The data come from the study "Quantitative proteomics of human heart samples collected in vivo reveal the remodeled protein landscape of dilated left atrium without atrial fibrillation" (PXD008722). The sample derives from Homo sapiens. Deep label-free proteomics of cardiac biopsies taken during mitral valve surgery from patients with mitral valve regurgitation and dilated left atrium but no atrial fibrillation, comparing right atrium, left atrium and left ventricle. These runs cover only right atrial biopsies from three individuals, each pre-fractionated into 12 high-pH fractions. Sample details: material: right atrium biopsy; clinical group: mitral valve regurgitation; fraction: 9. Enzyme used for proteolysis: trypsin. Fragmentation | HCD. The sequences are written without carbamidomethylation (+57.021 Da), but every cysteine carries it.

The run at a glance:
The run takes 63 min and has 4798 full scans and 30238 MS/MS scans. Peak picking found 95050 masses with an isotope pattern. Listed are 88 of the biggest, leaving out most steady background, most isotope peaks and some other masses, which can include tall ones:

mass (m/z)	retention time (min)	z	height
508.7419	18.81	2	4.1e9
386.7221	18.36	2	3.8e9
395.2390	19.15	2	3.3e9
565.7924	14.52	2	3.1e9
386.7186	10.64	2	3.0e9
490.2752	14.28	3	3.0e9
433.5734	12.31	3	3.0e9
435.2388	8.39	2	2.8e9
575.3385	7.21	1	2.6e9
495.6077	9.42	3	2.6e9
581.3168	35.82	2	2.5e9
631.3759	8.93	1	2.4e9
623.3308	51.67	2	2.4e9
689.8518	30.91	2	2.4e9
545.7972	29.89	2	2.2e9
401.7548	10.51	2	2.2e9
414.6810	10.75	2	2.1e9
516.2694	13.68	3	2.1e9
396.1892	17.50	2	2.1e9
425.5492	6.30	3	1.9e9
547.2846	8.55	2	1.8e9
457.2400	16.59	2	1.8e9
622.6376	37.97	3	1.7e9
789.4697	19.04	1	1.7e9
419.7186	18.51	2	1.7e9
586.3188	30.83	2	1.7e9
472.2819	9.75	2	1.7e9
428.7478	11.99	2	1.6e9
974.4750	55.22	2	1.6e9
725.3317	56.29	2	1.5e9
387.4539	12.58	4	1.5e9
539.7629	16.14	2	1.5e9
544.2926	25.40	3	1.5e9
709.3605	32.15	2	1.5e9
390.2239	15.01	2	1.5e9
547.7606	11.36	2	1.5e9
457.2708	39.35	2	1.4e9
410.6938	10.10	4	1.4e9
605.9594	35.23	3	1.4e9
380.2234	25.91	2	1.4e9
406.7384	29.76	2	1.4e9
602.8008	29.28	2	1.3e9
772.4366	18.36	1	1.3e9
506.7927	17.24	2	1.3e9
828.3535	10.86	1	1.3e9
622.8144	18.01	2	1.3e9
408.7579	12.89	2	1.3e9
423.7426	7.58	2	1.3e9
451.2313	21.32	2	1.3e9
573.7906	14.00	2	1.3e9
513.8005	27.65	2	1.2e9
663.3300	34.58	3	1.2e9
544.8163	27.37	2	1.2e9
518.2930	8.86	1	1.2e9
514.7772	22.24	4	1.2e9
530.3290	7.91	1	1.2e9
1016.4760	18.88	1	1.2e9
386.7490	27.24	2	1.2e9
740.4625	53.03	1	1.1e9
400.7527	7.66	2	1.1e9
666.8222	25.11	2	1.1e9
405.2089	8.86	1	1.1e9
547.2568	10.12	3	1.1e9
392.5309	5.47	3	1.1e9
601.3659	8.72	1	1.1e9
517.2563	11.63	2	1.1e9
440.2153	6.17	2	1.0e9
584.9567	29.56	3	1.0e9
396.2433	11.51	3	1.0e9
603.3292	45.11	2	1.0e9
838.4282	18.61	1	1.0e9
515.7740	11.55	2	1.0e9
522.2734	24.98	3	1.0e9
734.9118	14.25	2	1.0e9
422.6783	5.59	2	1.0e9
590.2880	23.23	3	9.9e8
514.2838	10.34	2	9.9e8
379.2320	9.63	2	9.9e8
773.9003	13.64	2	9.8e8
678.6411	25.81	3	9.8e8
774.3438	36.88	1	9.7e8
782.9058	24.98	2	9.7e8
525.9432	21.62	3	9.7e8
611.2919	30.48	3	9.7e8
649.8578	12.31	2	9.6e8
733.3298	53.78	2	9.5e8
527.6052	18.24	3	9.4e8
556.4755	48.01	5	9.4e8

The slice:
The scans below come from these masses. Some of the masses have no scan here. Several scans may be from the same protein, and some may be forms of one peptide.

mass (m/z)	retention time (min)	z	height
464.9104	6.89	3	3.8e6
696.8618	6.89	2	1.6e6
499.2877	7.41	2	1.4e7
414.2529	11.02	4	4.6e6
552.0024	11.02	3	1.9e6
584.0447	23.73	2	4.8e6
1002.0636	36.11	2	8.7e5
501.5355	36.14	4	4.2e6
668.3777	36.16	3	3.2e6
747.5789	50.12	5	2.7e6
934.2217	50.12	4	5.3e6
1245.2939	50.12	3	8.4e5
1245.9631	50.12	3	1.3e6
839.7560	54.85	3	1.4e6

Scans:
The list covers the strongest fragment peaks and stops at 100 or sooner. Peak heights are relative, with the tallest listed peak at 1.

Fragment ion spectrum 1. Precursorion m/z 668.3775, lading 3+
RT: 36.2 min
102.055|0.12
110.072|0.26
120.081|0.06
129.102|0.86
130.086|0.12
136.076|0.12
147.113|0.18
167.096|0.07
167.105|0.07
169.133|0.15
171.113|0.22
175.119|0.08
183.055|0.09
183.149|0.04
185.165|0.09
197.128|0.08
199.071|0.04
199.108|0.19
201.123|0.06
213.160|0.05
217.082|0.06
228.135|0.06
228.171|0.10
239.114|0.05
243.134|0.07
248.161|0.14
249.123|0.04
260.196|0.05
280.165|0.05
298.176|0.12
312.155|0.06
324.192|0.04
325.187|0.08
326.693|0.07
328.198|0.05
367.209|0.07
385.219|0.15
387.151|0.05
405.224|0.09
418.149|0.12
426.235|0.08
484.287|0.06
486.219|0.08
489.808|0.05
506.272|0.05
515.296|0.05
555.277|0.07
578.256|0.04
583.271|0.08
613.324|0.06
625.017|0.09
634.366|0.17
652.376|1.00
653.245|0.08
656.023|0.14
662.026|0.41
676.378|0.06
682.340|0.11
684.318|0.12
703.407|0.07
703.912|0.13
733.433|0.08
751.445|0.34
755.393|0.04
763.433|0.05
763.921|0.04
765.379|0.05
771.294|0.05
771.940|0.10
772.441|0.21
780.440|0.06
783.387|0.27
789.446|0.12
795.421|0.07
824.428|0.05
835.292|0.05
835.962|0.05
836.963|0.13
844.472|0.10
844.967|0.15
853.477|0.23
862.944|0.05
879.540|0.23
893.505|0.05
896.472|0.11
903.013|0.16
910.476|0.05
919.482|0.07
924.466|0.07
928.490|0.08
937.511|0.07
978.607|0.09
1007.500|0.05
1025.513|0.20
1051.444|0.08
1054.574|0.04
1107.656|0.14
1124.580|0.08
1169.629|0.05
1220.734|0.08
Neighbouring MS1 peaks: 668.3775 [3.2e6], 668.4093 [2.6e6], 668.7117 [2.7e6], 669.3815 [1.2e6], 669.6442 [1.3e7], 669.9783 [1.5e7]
Likeliest peptide: TPVQEEVIEVKVPAVHTK (99%)
Source protein: Titin (TTN, Q8WZ42)
Fragment matches: 102.055 immonium E; 110.072 immonium H; 129.102 y1-H2O; 130.086 y1-NH3; 147.113 y1; 169.133 int(PV-CO); 171.113 a2; 185.165 int(VI-CO); 197.128 int(PV); 199.108 b2; 213.160 int(VI); 228.135 int(VQ); 228.171 int(VK); 239.114 int(HT); 243.134 int(IE); 248.161 y2; 280.165 b3-H2O; 298.176 b3; 325.187 int(PVQ); 326.693 y6++; 367.209 y3-H2O; 385.219 y3; 387.151 int(QEE); 405.224 int(PAVH); 426.235 b4; 484.287 y4; 486.219 int(VQEE); 489.808 y9++; 506.272 int(PAVHT); 555.277 b5; 583.271 int(PVQEE); 634.366 y6-H2O; 652.376 y6; 676.378 b12++; 682.340 int(PVQEEV); 684.318 b6; 733.433 y7-H2O; 751.445 y7; 755.393 a7; 765.379 b7-H2O; 780.440 y14-H2O++; 783.387 b7; 789.446 y14++; 844.472 y15-H2O++; 844.967 y15-NH3++; 853.477 y15++; 879.540 y8; 896.472 b8; 903.013 y16++; 978.607 y9; 1007.500 b9-H2O; 1025.513 b9; 1107.656 y10; 1124.580 b10; 1220.734 y11

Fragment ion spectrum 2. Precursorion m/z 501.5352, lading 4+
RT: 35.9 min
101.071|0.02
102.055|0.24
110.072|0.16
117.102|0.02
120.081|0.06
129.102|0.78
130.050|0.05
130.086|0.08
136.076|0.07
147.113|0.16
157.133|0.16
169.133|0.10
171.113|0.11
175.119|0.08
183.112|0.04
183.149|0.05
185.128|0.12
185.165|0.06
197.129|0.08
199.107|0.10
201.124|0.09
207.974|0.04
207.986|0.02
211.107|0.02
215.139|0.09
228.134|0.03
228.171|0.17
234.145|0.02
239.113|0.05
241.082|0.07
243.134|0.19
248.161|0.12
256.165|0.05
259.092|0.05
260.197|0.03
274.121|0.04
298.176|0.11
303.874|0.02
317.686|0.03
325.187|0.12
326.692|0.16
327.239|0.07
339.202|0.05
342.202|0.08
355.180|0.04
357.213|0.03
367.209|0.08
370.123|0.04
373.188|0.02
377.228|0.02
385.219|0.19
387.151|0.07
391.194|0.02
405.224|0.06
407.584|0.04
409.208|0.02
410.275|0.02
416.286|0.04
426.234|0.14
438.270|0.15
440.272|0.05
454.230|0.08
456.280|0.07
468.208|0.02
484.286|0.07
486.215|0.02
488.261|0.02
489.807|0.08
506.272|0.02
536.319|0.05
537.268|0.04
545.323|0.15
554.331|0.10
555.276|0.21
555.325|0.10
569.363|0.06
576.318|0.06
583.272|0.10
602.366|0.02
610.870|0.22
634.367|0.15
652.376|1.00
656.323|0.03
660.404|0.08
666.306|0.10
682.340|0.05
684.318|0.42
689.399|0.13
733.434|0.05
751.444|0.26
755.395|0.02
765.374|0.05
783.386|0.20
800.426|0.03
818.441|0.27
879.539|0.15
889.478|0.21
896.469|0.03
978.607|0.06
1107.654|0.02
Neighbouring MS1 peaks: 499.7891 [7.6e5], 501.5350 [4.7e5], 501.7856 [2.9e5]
The same neutral mass as scan 1, at another charge and at about the same time. The peaks in common include that scan's y4, y6, y6++, y7, y8, y9, y9++ and y10.
Likeliest peptide: TPVQEEVIEVKVPAVHTK (99%)
Source protein: Titin (TTN, Q8WZ42)
Fragment matches: 101.071 immonium Q; 102.055 immonium E; 110.072 immonium H; 129.102 y1-H2O; 130.086 y1-NH3; 147.113 y1; 169.133 int(PV-CO); 171.113 a2; 197.129 int(PV); 199.107 b2; 215.139 int(IE-CO); 228.134 int(VQ); 228.171 int(VK); 239.113 int(HT); 241.082 int(EE-H2O); 243.134 int(IE); 248.161 y2; 259.092 int(EE); 298.176 b3; 317.686 y6-H2O++; 325.187 int(PVQ); 326.692 y6++; 327.239 int(VKV); 339.202 int(EVK-H2O); 342.202 int(EVI); 357.213 int(EVK); 367.209 y3-H2O; 385.219 y3; 387.151 int(QEE); 405.224 int(PAVH); 407.584 y11+++; 409.208 b4-NH3; 426.234 b4; 440.272 y8++; 454.230 int(PVQE); 456.280 int(EVKV); 484.286 y4; 486.215 int(VQEE); 489.807 y9++; 506.272 int(PAVHT); 537.268 b5-H2O; 545.323 y10-H2O++; 554.331 y10++; 555.276 b5; 555.325 y5; 583.272 int(PVQEE); 610.870 y11++; 634.367 y6-H2O; 652.376 y6; 656.323 a6; 660.404 y12++; 666.306 b6-H2O; 682.340 int(PVQEEV); 684.318 b6; 733.434 y7-H2O; 751.444 y7; 755.395 a7; 765.374 b7-H2O; 783.386 b7; 879.539 y8; 896.469 b8; 978.607 y9; 1107.654 y10

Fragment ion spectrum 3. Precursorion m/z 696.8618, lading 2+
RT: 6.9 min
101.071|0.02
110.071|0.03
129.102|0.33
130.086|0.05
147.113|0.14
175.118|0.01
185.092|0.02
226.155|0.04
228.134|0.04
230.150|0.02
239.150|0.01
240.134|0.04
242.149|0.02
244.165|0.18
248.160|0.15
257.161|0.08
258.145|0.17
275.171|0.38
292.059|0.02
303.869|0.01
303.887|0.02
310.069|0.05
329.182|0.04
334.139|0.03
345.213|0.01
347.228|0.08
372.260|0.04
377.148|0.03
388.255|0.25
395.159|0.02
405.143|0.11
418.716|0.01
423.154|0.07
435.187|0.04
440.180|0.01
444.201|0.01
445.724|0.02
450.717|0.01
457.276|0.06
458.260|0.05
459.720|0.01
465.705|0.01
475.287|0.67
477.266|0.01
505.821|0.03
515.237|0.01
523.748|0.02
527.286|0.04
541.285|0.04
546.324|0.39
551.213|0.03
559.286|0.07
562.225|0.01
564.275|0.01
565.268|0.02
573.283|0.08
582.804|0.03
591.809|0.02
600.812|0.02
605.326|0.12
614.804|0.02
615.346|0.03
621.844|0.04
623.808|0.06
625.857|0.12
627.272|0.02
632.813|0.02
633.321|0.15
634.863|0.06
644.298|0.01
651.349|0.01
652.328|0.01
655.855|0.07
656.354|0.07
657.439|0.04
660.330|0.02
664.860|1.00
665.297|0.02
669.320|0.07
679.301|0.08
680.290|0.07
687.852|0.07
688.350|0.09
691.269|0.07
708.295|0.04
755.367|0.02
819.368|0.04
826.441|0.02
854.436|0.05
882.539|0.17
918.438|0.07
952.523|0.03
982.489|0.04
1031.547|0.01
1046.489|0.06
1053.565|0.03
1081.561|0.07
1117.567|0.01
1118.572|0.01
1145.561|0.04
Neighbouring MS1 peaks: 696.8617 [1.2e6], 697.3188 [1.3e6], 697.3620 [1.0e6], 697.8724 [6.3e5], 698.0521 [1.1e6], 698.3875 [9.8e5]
Likeliest peptide: RM(ox)EEEKVQVTK (99%)
Source protein: Titin (TTN, Q8WZ42)
Fragment matches: 101.071 immonium Q; 129.102 y1-H2O; 130.086 y1-NH3; 147.113 y1; 230.150 y2-H2O; 248.160 y2; 329.182 int(QVT); 347.228 y3; 450.717 b7-H2O++; 457.276 y4-H2O; 458.260 y4-NH3; 459.720 b7++; 475.287 y4; 515.237 b8-NH3++; 523.748 b8++; 562.225 b4; 564.275 b9-H2O++; 573.283 b9++; 614.804 b10-H2O++; 623.808 b10++; 627.272 b5-CH4SO; 664.860 precursor-CH4SO++; 687.852 precursor-H2O++; 688.350 precursor-NH3++; 691.269 b5; 755.367 b6-CH4SO; 819.368 b6; 854.436 b7-CH4SO; 918.438 b7; 982.489 b8-CH4SO; 1046.489 b8; 1081.561 b9-CH4SO; 1117.567 a9; 1118.572 a9 M+1; 1145.561 b9

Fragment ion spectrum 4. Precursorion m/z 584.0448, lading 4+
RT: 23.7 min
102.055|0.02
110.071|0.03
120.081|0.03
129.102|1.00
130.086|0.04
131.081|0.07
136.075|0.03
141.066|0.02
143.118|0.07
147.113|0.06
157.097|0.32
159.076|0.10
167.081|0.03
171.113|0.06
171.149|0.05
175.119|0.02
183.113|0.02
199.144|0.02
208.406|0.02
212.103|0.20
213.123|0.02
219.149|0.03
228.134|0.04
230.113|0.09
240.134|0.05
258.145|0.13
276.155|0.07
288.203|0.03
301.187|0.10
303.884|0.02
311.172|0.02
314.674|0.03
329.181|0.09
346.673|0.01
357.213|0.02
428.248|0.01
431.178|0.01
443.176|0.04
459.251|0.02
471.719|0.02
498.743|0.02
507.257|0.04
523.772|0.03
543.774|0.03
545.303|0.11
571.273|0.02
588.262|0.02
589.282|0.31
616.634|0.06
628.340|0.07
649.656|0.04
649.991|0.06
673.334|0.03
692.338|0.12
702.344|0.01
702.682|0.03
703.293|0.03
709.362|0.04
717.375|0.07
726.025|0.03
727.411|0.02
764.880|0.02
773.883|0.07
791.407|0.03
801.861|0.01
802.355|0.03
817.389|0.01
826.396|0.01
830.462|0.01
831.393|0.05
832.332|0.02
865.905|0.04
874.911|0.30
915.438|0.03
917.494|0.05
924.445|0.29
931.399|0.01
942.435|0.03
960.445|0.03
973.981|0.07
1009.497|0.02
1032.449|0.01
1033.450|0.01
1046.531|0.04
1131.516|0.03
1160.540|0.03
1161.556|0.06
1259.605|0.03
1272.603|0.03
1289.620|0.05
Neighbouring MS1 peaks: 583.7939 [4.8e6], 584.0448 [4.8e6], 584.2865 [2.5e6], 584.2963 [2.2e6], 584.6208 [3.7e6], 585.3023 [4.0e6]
Likeliest peptide: GVASAVVSDEKQDESLKPSEEK at M+1 (99%)
Source protein: Titin (TTN, Q8WZ42)
Fragment matches: 102.055 immonium E; 129.102 a2; 130.086 y1-NH3; 131.081 int(AS-CO); 141.066 int(AS-H2O); 143.118 int(VA-CO); 147.113 y1; 157.097 b2; 159.076 int(AS); 171.113 int(VA); 171.149 int(VV-CO); 199.144 int(VV); 212.103 int(ASA-H2O); 228.134 b3; 230.113 int(ASA); 258.145 y2-H2O; 276.155 y2; 329.181 int(VASA); 357.213 int(SAVV); 431.178 int(VSDE); 443.176 int(PSEE); 459.251 y8++; 523.772 y9++; 571.273 y5-H2O; 589.282 y5; 616.634 y16+++; 649.656 y17+++; 649.991 y17+++ M+1; 673.334 y18+++; 702.344 y19+++; 702.682 y19+++ M+1; 709.362 y12++; 717.375 y6; 726.025 y20+++; 764.880 y13-H2O++; 773.883 y13++; 830.462 y7; 831.393 y14++; 865.905 y15-H2O++; 874.911 y15++; 915.438 b10; 917.494 y8; 924.445 y16++; 973.981 y17++; 1009.497 y18++; 1046.531 y9; 1161.556 y10; 1272.603 y11-NH3; 1289.620 y11

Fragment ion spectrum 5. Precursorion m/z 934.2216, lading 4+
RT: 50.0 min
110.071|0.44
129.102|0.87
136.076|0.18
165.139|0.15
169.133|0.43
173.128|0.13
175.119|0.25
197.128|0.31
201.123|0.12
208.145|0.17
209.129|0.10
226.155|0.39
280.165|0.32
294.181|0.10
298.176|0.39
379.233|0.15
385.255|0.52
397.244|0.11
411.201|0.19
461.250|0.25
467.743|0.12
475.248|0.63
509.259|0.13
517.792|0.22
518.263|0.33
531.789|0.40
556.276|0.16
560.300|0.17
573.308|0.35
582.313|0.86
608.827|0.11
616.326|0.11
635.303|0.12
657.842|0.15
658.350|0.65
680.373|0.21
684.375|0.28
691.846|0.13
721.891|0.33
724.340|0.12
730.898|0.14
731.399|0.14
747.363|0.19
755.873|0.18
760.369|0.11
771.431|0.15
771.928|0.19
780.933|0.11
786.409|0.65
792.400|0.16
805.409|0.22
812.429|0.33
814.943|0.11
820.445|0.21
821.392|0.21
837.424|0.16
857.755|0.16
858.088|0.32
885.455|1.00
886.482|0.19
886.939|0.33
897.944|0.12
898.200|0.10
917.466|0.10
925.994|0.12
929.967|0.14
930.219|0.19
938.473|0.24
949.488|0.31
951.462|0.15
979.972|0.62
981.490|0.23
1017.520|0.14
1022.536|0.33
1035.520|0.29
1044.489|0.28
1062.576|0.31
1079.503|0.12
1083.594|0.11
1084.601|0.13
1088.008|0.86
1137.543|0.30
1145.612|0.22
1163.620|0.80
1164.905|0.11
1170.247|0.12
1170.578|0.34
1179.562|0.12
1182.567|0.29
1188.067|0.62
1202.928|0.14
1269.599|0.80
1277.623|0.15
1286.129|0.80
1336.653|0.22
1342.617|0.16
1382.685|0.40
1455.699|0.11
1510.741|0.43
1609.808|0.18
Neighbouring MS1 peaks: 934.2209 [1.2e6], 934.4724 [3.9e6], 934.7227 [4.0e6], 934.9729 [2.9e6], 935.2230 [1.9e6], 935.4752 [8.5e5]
Likeliest peptide: KPPVFDQHLTPVTVSEGEYVQLSCHVQGSEPIR (99%)
Source protein: Titin (TTN, Q8WZ42)
Fragment matches: 110.071 immonium H; 136.076 immonium Y; 169.133 int(PV-CO); 173.128 int(VT-CO); 175.119 y1; 197.128 int(PV); 201.123 int(VT); 208.145 b2-H2O; 209.129 b2-NH3; 226.155 b2; 280.165 int(TPV-H2O); 294.181 int(PPV); 298.176 int(TPV); 385.255 y3; 397.244 int(PVTV); 475.248 b8++; 531.789 b9++; 556.276 int(PPVFD); 573.308 b10-H2O++; 582.313 b10++; 635.303 y11++; 658.350 y6; 680.373 b12++; 684.375 b6; 691.846 y12++; 721.891 b13-H2O++; 724.340 int(PVFDQH); 730.898 b13++; 731.399 b13++ M+1; 747.363 y13-NH3++; 755.873 y13++; 771.431 b14-H2O++; 771.928 b14-H2O++ M+1; 786.409 y7; 805.409 y14++; 812.429 b7; 814.943 b15-H2O++; 857.755 y23+++; 858.088 y23+++ M+1; 886.939 y15++; 929.967 precursor-NH3++++; 930.219 precursor-NH3++++ M+1; 949.488 b8; 951.462 y16++; 979.972 y17++; 1022.536 y9; 1044.489 y18++; 1062.576 b9; 1079.503 y19-NH3++; 1088.008 y19++; 1137.543 y20++; 1145.612 b10-H2O; 1163.620 b10; 1170.247 y31+++; 1170.578 y31+++ M+1; 1179.562 y21-NH3++; 1182.567 y10; 1188.067 y21++; 1269.599 y11; 1277.623 y23-NH3++; 1286.129 y23++; 1336.653 y24++; 1382.685 y12; 1510.741 y13; 1609.808 y14

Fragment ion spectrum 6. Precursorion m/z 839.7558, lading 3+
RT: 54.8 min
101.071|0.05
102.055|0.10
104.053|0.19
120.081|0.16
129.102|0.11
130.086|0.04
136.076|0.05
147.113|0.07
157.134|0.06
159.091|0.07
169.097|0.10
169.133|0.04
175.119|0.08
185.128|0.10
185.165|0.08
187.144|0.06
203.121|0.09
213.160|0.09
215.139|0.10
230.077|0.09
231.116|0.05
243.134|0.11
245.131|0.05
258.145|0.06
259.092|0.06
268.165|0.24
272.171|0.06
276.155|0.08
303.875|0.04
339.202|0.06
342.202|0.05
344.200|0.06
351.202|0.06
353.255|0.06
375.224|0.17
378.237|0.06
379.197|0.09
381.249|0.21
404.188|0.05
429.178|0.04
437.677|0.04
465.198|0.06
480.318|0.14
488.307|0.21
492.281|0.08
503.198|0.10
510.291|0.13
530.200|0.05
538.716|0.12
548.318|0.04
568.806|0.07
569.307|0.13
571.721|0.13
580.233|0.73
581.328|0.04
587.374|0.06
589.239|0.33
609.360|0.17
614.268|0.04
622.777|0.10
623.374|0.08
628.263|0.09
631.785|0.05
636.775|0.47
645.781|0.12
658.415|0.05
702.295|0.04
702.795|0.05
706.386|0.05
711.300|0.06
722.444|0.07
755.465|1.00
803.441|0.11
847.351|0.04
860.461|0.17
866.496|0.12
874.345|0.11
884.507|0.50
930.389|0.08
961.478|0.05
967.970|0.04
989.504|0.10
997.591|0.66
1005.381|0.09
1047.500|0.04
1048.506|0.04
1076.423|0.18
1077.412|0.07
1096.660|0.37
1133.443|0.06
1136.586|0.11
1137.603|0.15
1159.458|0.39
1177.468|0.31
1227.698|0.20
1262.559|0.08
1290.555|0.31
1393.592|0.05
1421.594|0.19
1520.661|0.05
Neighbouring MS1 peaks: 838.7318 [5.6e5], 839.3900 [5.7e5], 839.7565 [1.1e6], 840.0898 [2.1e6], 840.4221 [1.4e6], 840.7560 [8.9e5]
Likeliest peptide: NDGGMRENMATLMVLEPAVIVEK (99%)
Source protein: Titin (TTN, Q8WZ42)
Fragment matches: 102.055 immonium E; 104.053 immonium M; 129.102 y1-H2O; 130.086 y1-NH3; 147.113 y1; 169.097 int(PA); 185.165 int(VL-CO); 187.144 int(TL-CO); 203.121 int(MV-CO); 213.160 int(VL); 215.139 int(TL); 230.077 b2; 231.116 int(MV); 243.134 int(LE); 245.131 int(LM); 258.145 y2-H2O; 268.165 int(PAV); 276.155 y2; 342.202 int(VLE); 344.200 int(LMV); 375.224 y3; 378.237 y7++; 381.249 int(PAVI); 437.677 b8++; 480.318 int(PAVIV); 488.307 y4; 503.198 b9++; 530.200 b10-NH3++; 538.716 b10++; 580.233 b11-H2O++; 587.374 y5; 589.239 b11++; 609.360 int(PAVIVE); 636.775 b12-H2O++; 645.781 b12++; 658.415 y6; 702.295 b13-H2O++; 702.795 b13-H2O++ M+1; 711.300 b13++; 755.465 y7; 866.496 y8-H2O; 874.345 b8; 884.507 y8; 997.591 y9; 1005.381 b9; 1076.423 b10; 1096.660 y10; 1159.458 b11-H2O; 1177.468 b11; 1227.698 y11; 1262.559 a12; 1290.555 b12; 1393.592 a13; 1421.594 b13; 1520.661 b14

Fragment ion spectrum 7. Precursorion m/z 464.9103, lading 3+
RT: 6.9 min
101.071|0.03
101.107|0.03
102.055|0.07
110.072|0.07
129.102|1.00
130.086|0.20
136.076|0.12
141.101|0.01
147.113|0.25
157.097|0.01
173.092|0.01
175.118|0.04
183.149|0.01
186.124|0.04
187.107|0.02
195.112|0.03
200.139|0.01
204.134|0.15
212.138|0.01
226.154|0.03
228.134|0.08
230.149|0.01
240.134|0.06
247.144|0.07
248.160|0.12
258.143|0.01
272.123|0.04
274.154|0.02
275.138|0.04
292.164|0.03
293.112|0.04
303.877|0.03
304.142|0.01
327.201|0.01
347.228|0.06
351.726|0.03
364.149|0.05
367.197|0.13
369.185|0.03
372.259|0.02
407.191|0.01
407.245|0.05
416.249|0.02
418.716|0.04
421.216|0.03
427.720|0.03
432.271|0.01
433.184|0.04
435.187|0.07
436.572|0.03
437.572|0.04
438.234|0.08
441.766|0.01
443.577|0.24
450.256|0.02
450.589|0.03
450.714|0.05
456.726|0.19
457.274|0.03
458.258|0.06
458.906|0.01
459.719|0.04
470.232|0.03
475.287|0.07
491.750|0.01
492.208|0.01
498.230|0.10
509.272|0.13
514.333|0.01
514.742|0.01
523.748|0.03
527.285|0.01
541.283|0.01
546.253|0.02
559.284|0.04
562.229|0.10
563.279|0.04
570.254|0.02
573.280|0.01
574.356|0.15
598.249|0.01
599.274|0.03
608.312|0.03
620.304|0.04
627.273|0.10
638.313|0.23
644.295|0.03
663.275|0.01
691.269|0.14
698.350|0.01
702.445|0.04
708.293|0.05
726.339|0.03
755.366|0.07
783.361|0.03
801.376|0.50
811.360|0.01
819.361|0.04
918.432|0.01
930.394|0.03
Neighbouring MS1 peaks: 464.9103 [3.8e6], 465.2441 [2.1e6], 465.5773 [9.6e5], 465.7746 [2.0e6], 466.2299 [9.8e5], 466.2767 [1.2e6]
The same neutral mass as scan 3, at another charge and at about the same time. The peaks in common include that scan's b7, b7++, b8++, b9++, y1, y2, y3 and y4.
Likeliest peptide: RM(ox)EEEKVQVTK (99%)
Source protein: Titin (TTN, Q8WZ42)
Fragment matches: 101.071 immonium Q; 101.107 immonium K; 102.055 immonium E; 129.102 y1-H2O; 130.086 y1-NH3; 147.113 y1; 230.149 y2-H2O; 248.160 y2; 304.142 b2; 327.201 int(VQV); 347.228 y3; 351.726 y6++; 369.185 b3-CH4SO; 407.245 y7-H2O++; 416.249 y7++; 433.184 b3; 443.577 precursor-CH4SO+++; 450.714 b7-H2O++; 457.274 y4-H2O; 458.258 y4-NH3; 458.906 precursor-H2O+++; 459.719 b7++; 475.287 y4; 498.230 b4-CH4SO; 514.742 b8-H2O++; 523.748 b8++; 562.229 b4; 573.280 b9++; 574.356 y5; 627.273 b5-CH4SO; 663.275 a5; 691.269 b5; 702.445 y6; 755.366 b6-CH4SO; 819.361 b6; 918.432 b7

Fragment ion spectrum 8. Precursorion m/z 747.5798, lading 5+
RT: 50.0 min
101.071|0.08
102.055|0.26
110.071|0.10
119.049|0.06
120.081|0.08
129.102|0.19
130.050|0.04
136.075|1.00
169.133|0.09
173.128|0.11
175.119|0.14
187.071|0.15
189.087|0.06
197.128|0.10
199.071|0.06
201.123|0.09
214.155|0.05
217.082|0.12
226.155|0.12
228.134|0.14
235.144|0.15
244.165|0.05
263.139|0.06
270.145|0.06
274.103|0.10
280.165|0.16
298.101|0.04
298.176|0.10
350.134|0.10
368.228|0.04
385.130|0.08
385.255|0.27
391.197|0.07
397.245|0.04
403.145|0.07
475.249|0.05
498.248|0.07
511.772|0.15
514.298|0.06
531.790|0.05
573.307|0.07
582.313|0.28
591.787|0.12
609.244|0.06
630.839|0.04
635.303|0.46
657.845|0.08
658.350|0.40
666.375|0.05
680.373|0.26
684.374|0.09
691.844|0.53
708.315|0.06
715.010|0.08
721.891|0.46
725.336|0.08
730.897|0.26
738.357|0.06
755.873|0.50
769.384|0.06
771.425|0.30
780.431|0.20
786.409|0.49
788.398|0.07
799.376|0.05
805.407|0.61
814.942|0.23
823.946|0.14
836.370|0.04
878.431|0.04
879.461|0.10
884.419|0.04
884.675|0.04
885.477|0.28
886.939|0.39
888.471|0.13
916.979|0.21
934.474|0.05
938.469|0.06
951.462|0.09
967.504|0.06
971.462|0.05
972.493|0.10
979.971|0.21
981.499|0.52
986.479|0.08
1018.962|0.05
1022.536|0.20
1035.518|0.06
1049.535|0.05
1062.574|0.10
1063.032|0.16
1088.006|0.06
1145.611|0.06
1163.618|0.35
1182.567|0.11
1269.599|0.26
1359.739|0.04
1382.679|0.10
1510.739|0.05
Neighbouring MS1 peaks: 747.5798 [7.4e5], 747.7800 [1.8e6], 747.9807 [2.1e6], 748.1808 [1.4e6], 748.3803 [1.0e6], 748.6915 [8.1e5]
Same neutral mass as scan 5, in a different charge state and at about the same time. Recurring here: that scan's y12++, y13, y13++, y14++, y15++, y16++, y17++ and y19++.
Likeliest peptide: KPPVFDQHLTPVTVSEGEYVQLSCHVQGSEPIR (99%)
Source protein: Titin (TTN, Q8WZ42)
Fragment matches: 101.071 immonium Q; 102.055 immonium E; 110.071 immonium H; 120.081 immonium F; 136.075 immonium Y; 169.133 int(PV-CO); 173.128 int(VT-CO); 175.119 y1; 187.071 int(EG); 189.087 int(SE-CO); 197.128 int(PV); 199.071 int(SE-H2O); 201.123 int(VT); 217.082 int(SE); 226.155 b2; 228.134 int(VQ); 235.144 int(YV-CO); 263.139 int(YV); 274.103 int(SEG); 280.165 int(TPV-H2O); 298.176 int(TPV); 350.134 int(GEY); 368.228 y3-NH3; 385.130 int(SCH); 385.255 y3; 391.197 int(YVQ); 397.245 int(PVTV); 403.145 int(SEGE); 475.249 b8++; 511.772 y9++; 514.298 y4; 531.790 b9++; 573.307 b10-H2O++; 582.313 b10++; 591.787 y10++; 630.839 b11++; 635.303 y11++; 658.350 y6; 680.373 b12++; 684.374 b6; 691.844 y12++; 721.891 b13-H2O++; 730.897 b13++; 755.873 y13++; 769.384 y7-NH3; 771.425 b14-H2O++; 780.431 b14++; 786.409 y7; 805.407 y14++; 814.942 b15-H2O++; 823.946 b15++; 878.431 y15-NH3++; 879.461 b16-H2O++; 885.477 y8; 886.939 y15++; 888.471 b16++; 916.979 b17++; 951.462 y16++; 971.462 y17-NH3++; 972.493 b18-H2O++; 979.971 y17++; 981.499 b18++; 1022.536 y9; 1062.574 b9; 1063.032 b19++; 1088.006 y19++; 1145.611 b10-H2O; 1163.618 b10; 1182.567 y10; 1269.599 y11; 1359.739 b12; 1382.679 y12; 1510.739 y13

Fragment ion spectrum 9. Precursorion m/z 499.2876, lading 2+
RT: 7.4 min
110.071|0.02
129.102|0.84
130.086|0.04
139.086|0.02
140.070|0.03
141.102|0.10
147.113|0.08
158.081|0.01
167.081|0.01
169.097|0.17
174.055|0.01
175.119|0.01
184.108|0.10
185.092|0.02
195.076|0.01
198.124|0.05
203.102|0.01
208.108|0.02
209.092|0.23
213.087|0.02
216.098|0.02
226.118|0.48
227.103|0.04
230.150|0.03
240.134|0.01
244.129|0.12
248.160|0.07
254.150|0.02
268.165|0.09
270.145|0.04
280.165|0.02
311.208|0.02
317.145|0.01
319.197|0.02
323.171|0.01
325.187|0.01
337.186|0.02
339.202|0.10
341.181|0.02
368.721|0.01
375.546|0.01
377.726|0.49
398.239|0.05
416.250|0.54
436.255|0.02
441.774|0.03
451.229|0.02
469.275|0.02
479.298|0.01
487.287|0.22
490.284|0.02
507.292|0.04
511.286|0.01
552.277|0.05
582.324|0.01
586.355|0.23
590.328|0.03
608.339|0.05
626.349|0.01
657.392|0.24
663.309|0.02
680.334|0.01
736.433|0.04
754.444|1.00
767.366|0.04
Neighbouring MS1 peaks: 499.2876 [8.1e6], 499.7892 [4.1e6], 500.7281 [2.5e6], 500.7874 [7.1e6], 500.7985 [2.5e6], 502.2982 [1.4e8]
Likeliest peptide: DKPAVAPATK (99%)
Source protein: Titin (TTN, Q8WZ42)
Fragment matches: 129.102 y1-H2O; 130.086 y1-NH3; 141.102 int(PA-CO); 147.113 y1; 169.097 int(PA); 226.118 b2-H2O; 227.103 b2-NH3; 230.150 y2-H2O; 240.134 int(APA); 244.129 b2; 248.160 y2; 268.165 int(PAV); 270.145 int(PAT); 319.197 y3; 323.171 b3-H2O; 339.202 int(PAVA); 341.181 b3; 368.721 y8-H2O++; 377.726 y8++; 398.239 y4-H2O; 416.250 y4; 436.255 int(PAVAP); 441.774 y9++; 469.275 y5-H2O; 487.287 y5; 490.284 precursor-H2O++; 507.292 int(PAVAPA); 511.286 b5; 582.324 b6; 586.355 y6; 657.392 y7; 736.433 y8-H2O; 754.444 y8

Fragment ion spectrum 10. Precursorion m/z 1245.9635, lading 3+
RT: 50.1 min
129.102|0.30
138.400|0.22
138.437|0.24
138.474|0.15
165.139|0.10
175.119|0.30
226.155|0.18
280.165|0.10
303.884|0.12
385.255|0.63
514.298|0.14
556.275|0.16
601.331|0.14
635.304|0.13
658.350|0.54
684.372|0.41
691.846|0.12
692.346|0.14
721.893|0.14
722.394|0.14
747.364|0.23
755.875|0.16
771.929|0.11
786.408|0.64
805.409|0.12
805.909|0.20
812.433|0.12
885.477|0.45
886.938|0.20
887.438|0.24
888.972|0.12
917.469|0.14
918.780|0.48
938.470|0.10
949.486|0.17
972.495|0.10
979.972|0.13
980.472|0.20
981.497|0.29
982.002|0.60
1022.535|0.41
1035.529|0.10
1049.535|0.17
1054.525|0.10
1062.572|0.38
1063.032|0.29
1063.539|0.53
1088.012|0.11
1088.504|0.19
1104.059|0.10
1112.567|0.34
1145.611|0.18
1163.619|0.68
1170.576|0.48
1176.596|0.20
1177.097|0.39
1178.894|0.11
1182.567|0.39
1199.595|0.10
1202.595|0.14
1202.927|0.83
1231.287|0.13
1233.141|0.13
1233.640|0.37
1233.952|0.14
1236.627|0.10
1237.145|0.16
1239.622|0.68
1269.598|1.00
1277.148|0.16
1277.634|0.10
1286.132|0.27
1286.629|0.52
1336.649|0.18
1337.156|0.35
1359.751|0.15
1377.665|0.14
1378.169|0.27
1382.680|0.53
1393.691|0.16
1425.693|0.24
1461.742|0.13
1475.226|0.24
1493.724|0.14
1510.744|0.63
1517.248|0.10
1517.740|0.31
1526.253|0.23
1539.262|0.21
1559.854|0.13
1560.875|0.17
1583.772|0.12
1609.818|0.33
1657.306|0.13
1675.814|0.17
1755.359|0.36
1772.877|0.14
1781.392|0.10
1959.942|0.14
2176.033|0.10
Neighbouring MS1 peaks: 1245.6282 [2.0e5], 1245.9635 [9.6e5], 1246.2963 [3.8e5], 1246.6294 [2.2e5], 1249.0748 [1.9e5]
Likeliest peptide: KPPVFDQHLTPVTVSEGEYVQLSCHVQGSEPIR at M+2 (99%)
Source protein: Titin (TTN, Q8WZ42)
Fragment matches: 175.119 y1; 226.155 b2; 385.255 y3; 514.298 y4; 556.275 int(PPVFD); 601.331 y5; 635.304 y11++; 658.350 y6; 684.372 b6; 691.846 y12++; 692.346 y12++ M+1; 721.893 b13-H2O++; 722.394 b13-H2O++ M+1; 747.364 y13-NH3++; 755.875 y13++; 786.408 y7; 805.409 y14++; 805.909 y14++ M+1; 812.433 b7; 885.477 y8; 886.938 y15++; 887.438 y15++ M+1; 949.486 b8; 972.495 b18-H2O++; 979.972 y17++; 980.472 y17++ M+1; 981.497 b18++; 982.002 b18++ M+1; 1022.535 y9; 1054.525 b19-NH3++; 1062.572 b9; 1063.032 b19++; 1063.539 b19++ M+1; 1088.012 y19++; 1088.504 y19++ M+1; 1104.059 b20-NH3++; 1112.567 b20++; 1145.611 b10-H2O; 1163.619 b10; 1176.596 b21++; 1177.097 b21++ M+1; 1182.567 y10; 1202.595 y32+++; 1202.927 y32+++ M+1; 1233.141 b22++; 1233.640 b22++ M+1; 1239.622 precursor-NH3+++; 1269.598 y11; 1286.132 y23++; 1286.629 y23++ M+1; 1336.649 y24++; 1337.156 y24++ M+1; 1359.751 b12; 1382.680 y12; 1493.724 y13-NH3; 1510.744 y13; 1517.248 y27-NH3++; 1517.740 y27-NH3++ M+1; 1559.854 b14; 1609.818 y14; 1772.877 y15

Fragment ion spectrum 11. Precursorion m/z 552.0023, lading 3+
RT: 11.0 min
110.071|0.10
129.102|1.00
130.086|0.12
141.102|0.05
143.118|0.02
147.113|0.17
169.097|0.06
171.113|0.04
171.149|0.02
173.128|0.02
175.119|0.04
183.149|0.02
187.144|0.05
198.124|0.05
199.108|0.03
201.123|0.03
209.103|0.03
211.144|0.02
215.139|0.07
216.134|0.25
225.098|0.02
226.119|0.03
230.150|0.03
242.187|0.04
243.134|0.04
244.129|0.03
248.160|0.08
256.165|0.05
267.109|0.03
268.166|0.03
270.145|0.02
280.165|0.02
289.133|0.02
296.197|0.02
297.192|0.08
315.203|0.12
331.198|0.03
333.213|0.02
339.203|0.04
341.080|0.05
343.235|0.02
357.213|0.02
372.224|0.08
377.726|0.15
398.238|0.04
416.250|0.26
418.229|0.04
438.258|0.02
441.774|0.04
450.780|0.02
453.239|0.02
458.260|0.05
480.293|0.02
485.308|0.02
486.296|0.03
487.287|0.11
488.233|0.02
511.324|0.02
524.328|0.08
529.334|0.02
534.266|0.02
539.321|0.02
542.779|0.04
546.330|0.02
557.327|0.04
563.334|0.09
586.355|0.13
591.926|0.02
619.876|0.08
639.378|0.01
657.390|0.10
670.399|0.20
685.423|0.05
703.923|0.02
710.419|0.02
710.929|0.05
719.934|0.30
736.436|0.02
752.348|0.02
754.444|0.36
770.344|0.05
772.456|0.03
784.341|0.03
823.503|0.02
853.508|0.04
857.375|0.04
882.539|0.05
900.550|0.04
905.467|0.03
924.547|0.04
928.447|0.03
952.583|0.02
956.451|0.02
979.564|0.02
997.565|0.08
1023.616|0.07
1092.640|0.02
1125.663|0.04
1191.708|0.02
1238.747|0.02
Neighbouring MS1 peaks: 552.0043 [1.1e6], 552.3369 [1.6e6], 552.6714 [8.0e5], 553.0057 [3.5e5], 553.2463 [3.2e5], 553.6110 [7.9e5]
Compared with scan 9, the neutral mass is about 656.42 Da heavier. Recurring here: that scan's y1, y2, y5, y6, y7, y8, y8++ and y9++. Shifted by that mass: that scan's b2 to 900.550 (b8 here), b6 to 1238.747 (b12 here).
Likeliest peptide: SKVTIKDKPAVAPATK (99%)
Source protein: Titin (TTN, Q8WZ42)
Fragment matches: 129.102 y1-H2O; 130.086 y1-NH3; 141.102 int(PA-CO); 143.118 int(AV-CO); 147.113 y1; 169.097 int(PA); 171.113 int(AV); 173.128 int(VT-CO); 187.144 int(TI-CO); 198.124 b2-H2O; 199.108 b2-NH3; 201.123 int(VT); 215.139 int(TI); 216.134 b2; 230.150 y2-H2O; 242.187 int(IK); 244.129 int(KD); 248.160 y2; 256.165 b5-H2O++; 268.166 int(PAV); 270.145 int(PAT); 297.192 b3-H2O; 315.203 b3; 339.203 int(PAVA); 343.235 int(TIK); 357.213 int(IKD); 372.224 int(KDK); 377.726 y8++; 398.238 b4-H2O; 416.250 b4; 441.774 y9++; 450.780 b8++; 458.260 int(TIKD); 480.293 y14+++; 485.308 int(IKDK); 487.287 y5; 511.324 b5-H2O; 529.334 b5; 546.330 precursor-NH3+++; 563.334 y11++; 586.355 y6; 619.876 b12++; 639.378 y7-H2O; 657.390 y7; 670.399 y13++; 703.923 b14++; 710.929 y14-H2O++; 719.934 y14++; 736.436 y8-H2O; 754.444 y8; 772.456 b7; 882.539 y9; 900.550 b8; 979.564 y10-H2O; 997.565 y10; 1125.663 y11; 1238.747 b12

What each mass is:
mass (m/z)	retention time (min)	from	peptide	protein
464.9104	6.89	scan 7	RM(ox)EEEKVQVTK	TTN
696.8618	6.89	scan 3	RM(ox)EEEKVQVTK	TTN
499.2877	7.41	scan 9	DKPAVAPATK	TTN
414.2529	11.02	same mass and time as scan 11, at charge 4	SKVTIKDKPAVAPATK	TTN
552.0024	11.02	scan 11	SKVTIKDKPAVAPATK	TTN
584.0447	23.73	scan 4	GVASAVVSDEKQDESLKPSEEK at M+1	TTN
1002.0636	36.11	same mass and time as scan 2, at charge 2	TPVQEEVIEVKVPAVHTK	TTN
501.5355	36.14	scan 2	TPVQEEVIEVKVPAVHTK	TTN
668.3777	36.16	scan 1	TPVQEEVIEVKVPAVHTK	TTN
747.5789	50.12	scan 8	KPPVFDQHLTPVTVSEGEYVQLSCHVQGSEPIR	TTN
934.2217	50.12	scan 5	KPPVFDQHLTPVTVSEGEYVQLSCHVQGSEPIR	TTN
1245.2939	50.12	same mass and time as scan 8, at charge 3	KPPVFDQHLTPVTVSEGEYVQLSCHVQGSEPIR	TTN
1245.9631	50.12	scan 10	KPPVFDQHLTPVTVSEGEYVQLSCHVQGSEPIR at M+2	TTN
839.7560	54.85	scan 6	NDGGMRENMATLMVLEPAVIVEK	TTN

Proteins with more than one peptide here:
- Scans 1, 2, 3, 4, 5, 6, 7, 8, 9, 10 and 11: 7 peptides of Titin (TTN, Q8WZ42). These scans cover residues 4238-4259, 6614-6636, 9271-9303, 9358-9373, 10122-10132 and 10148-10165 of its 34350 residues.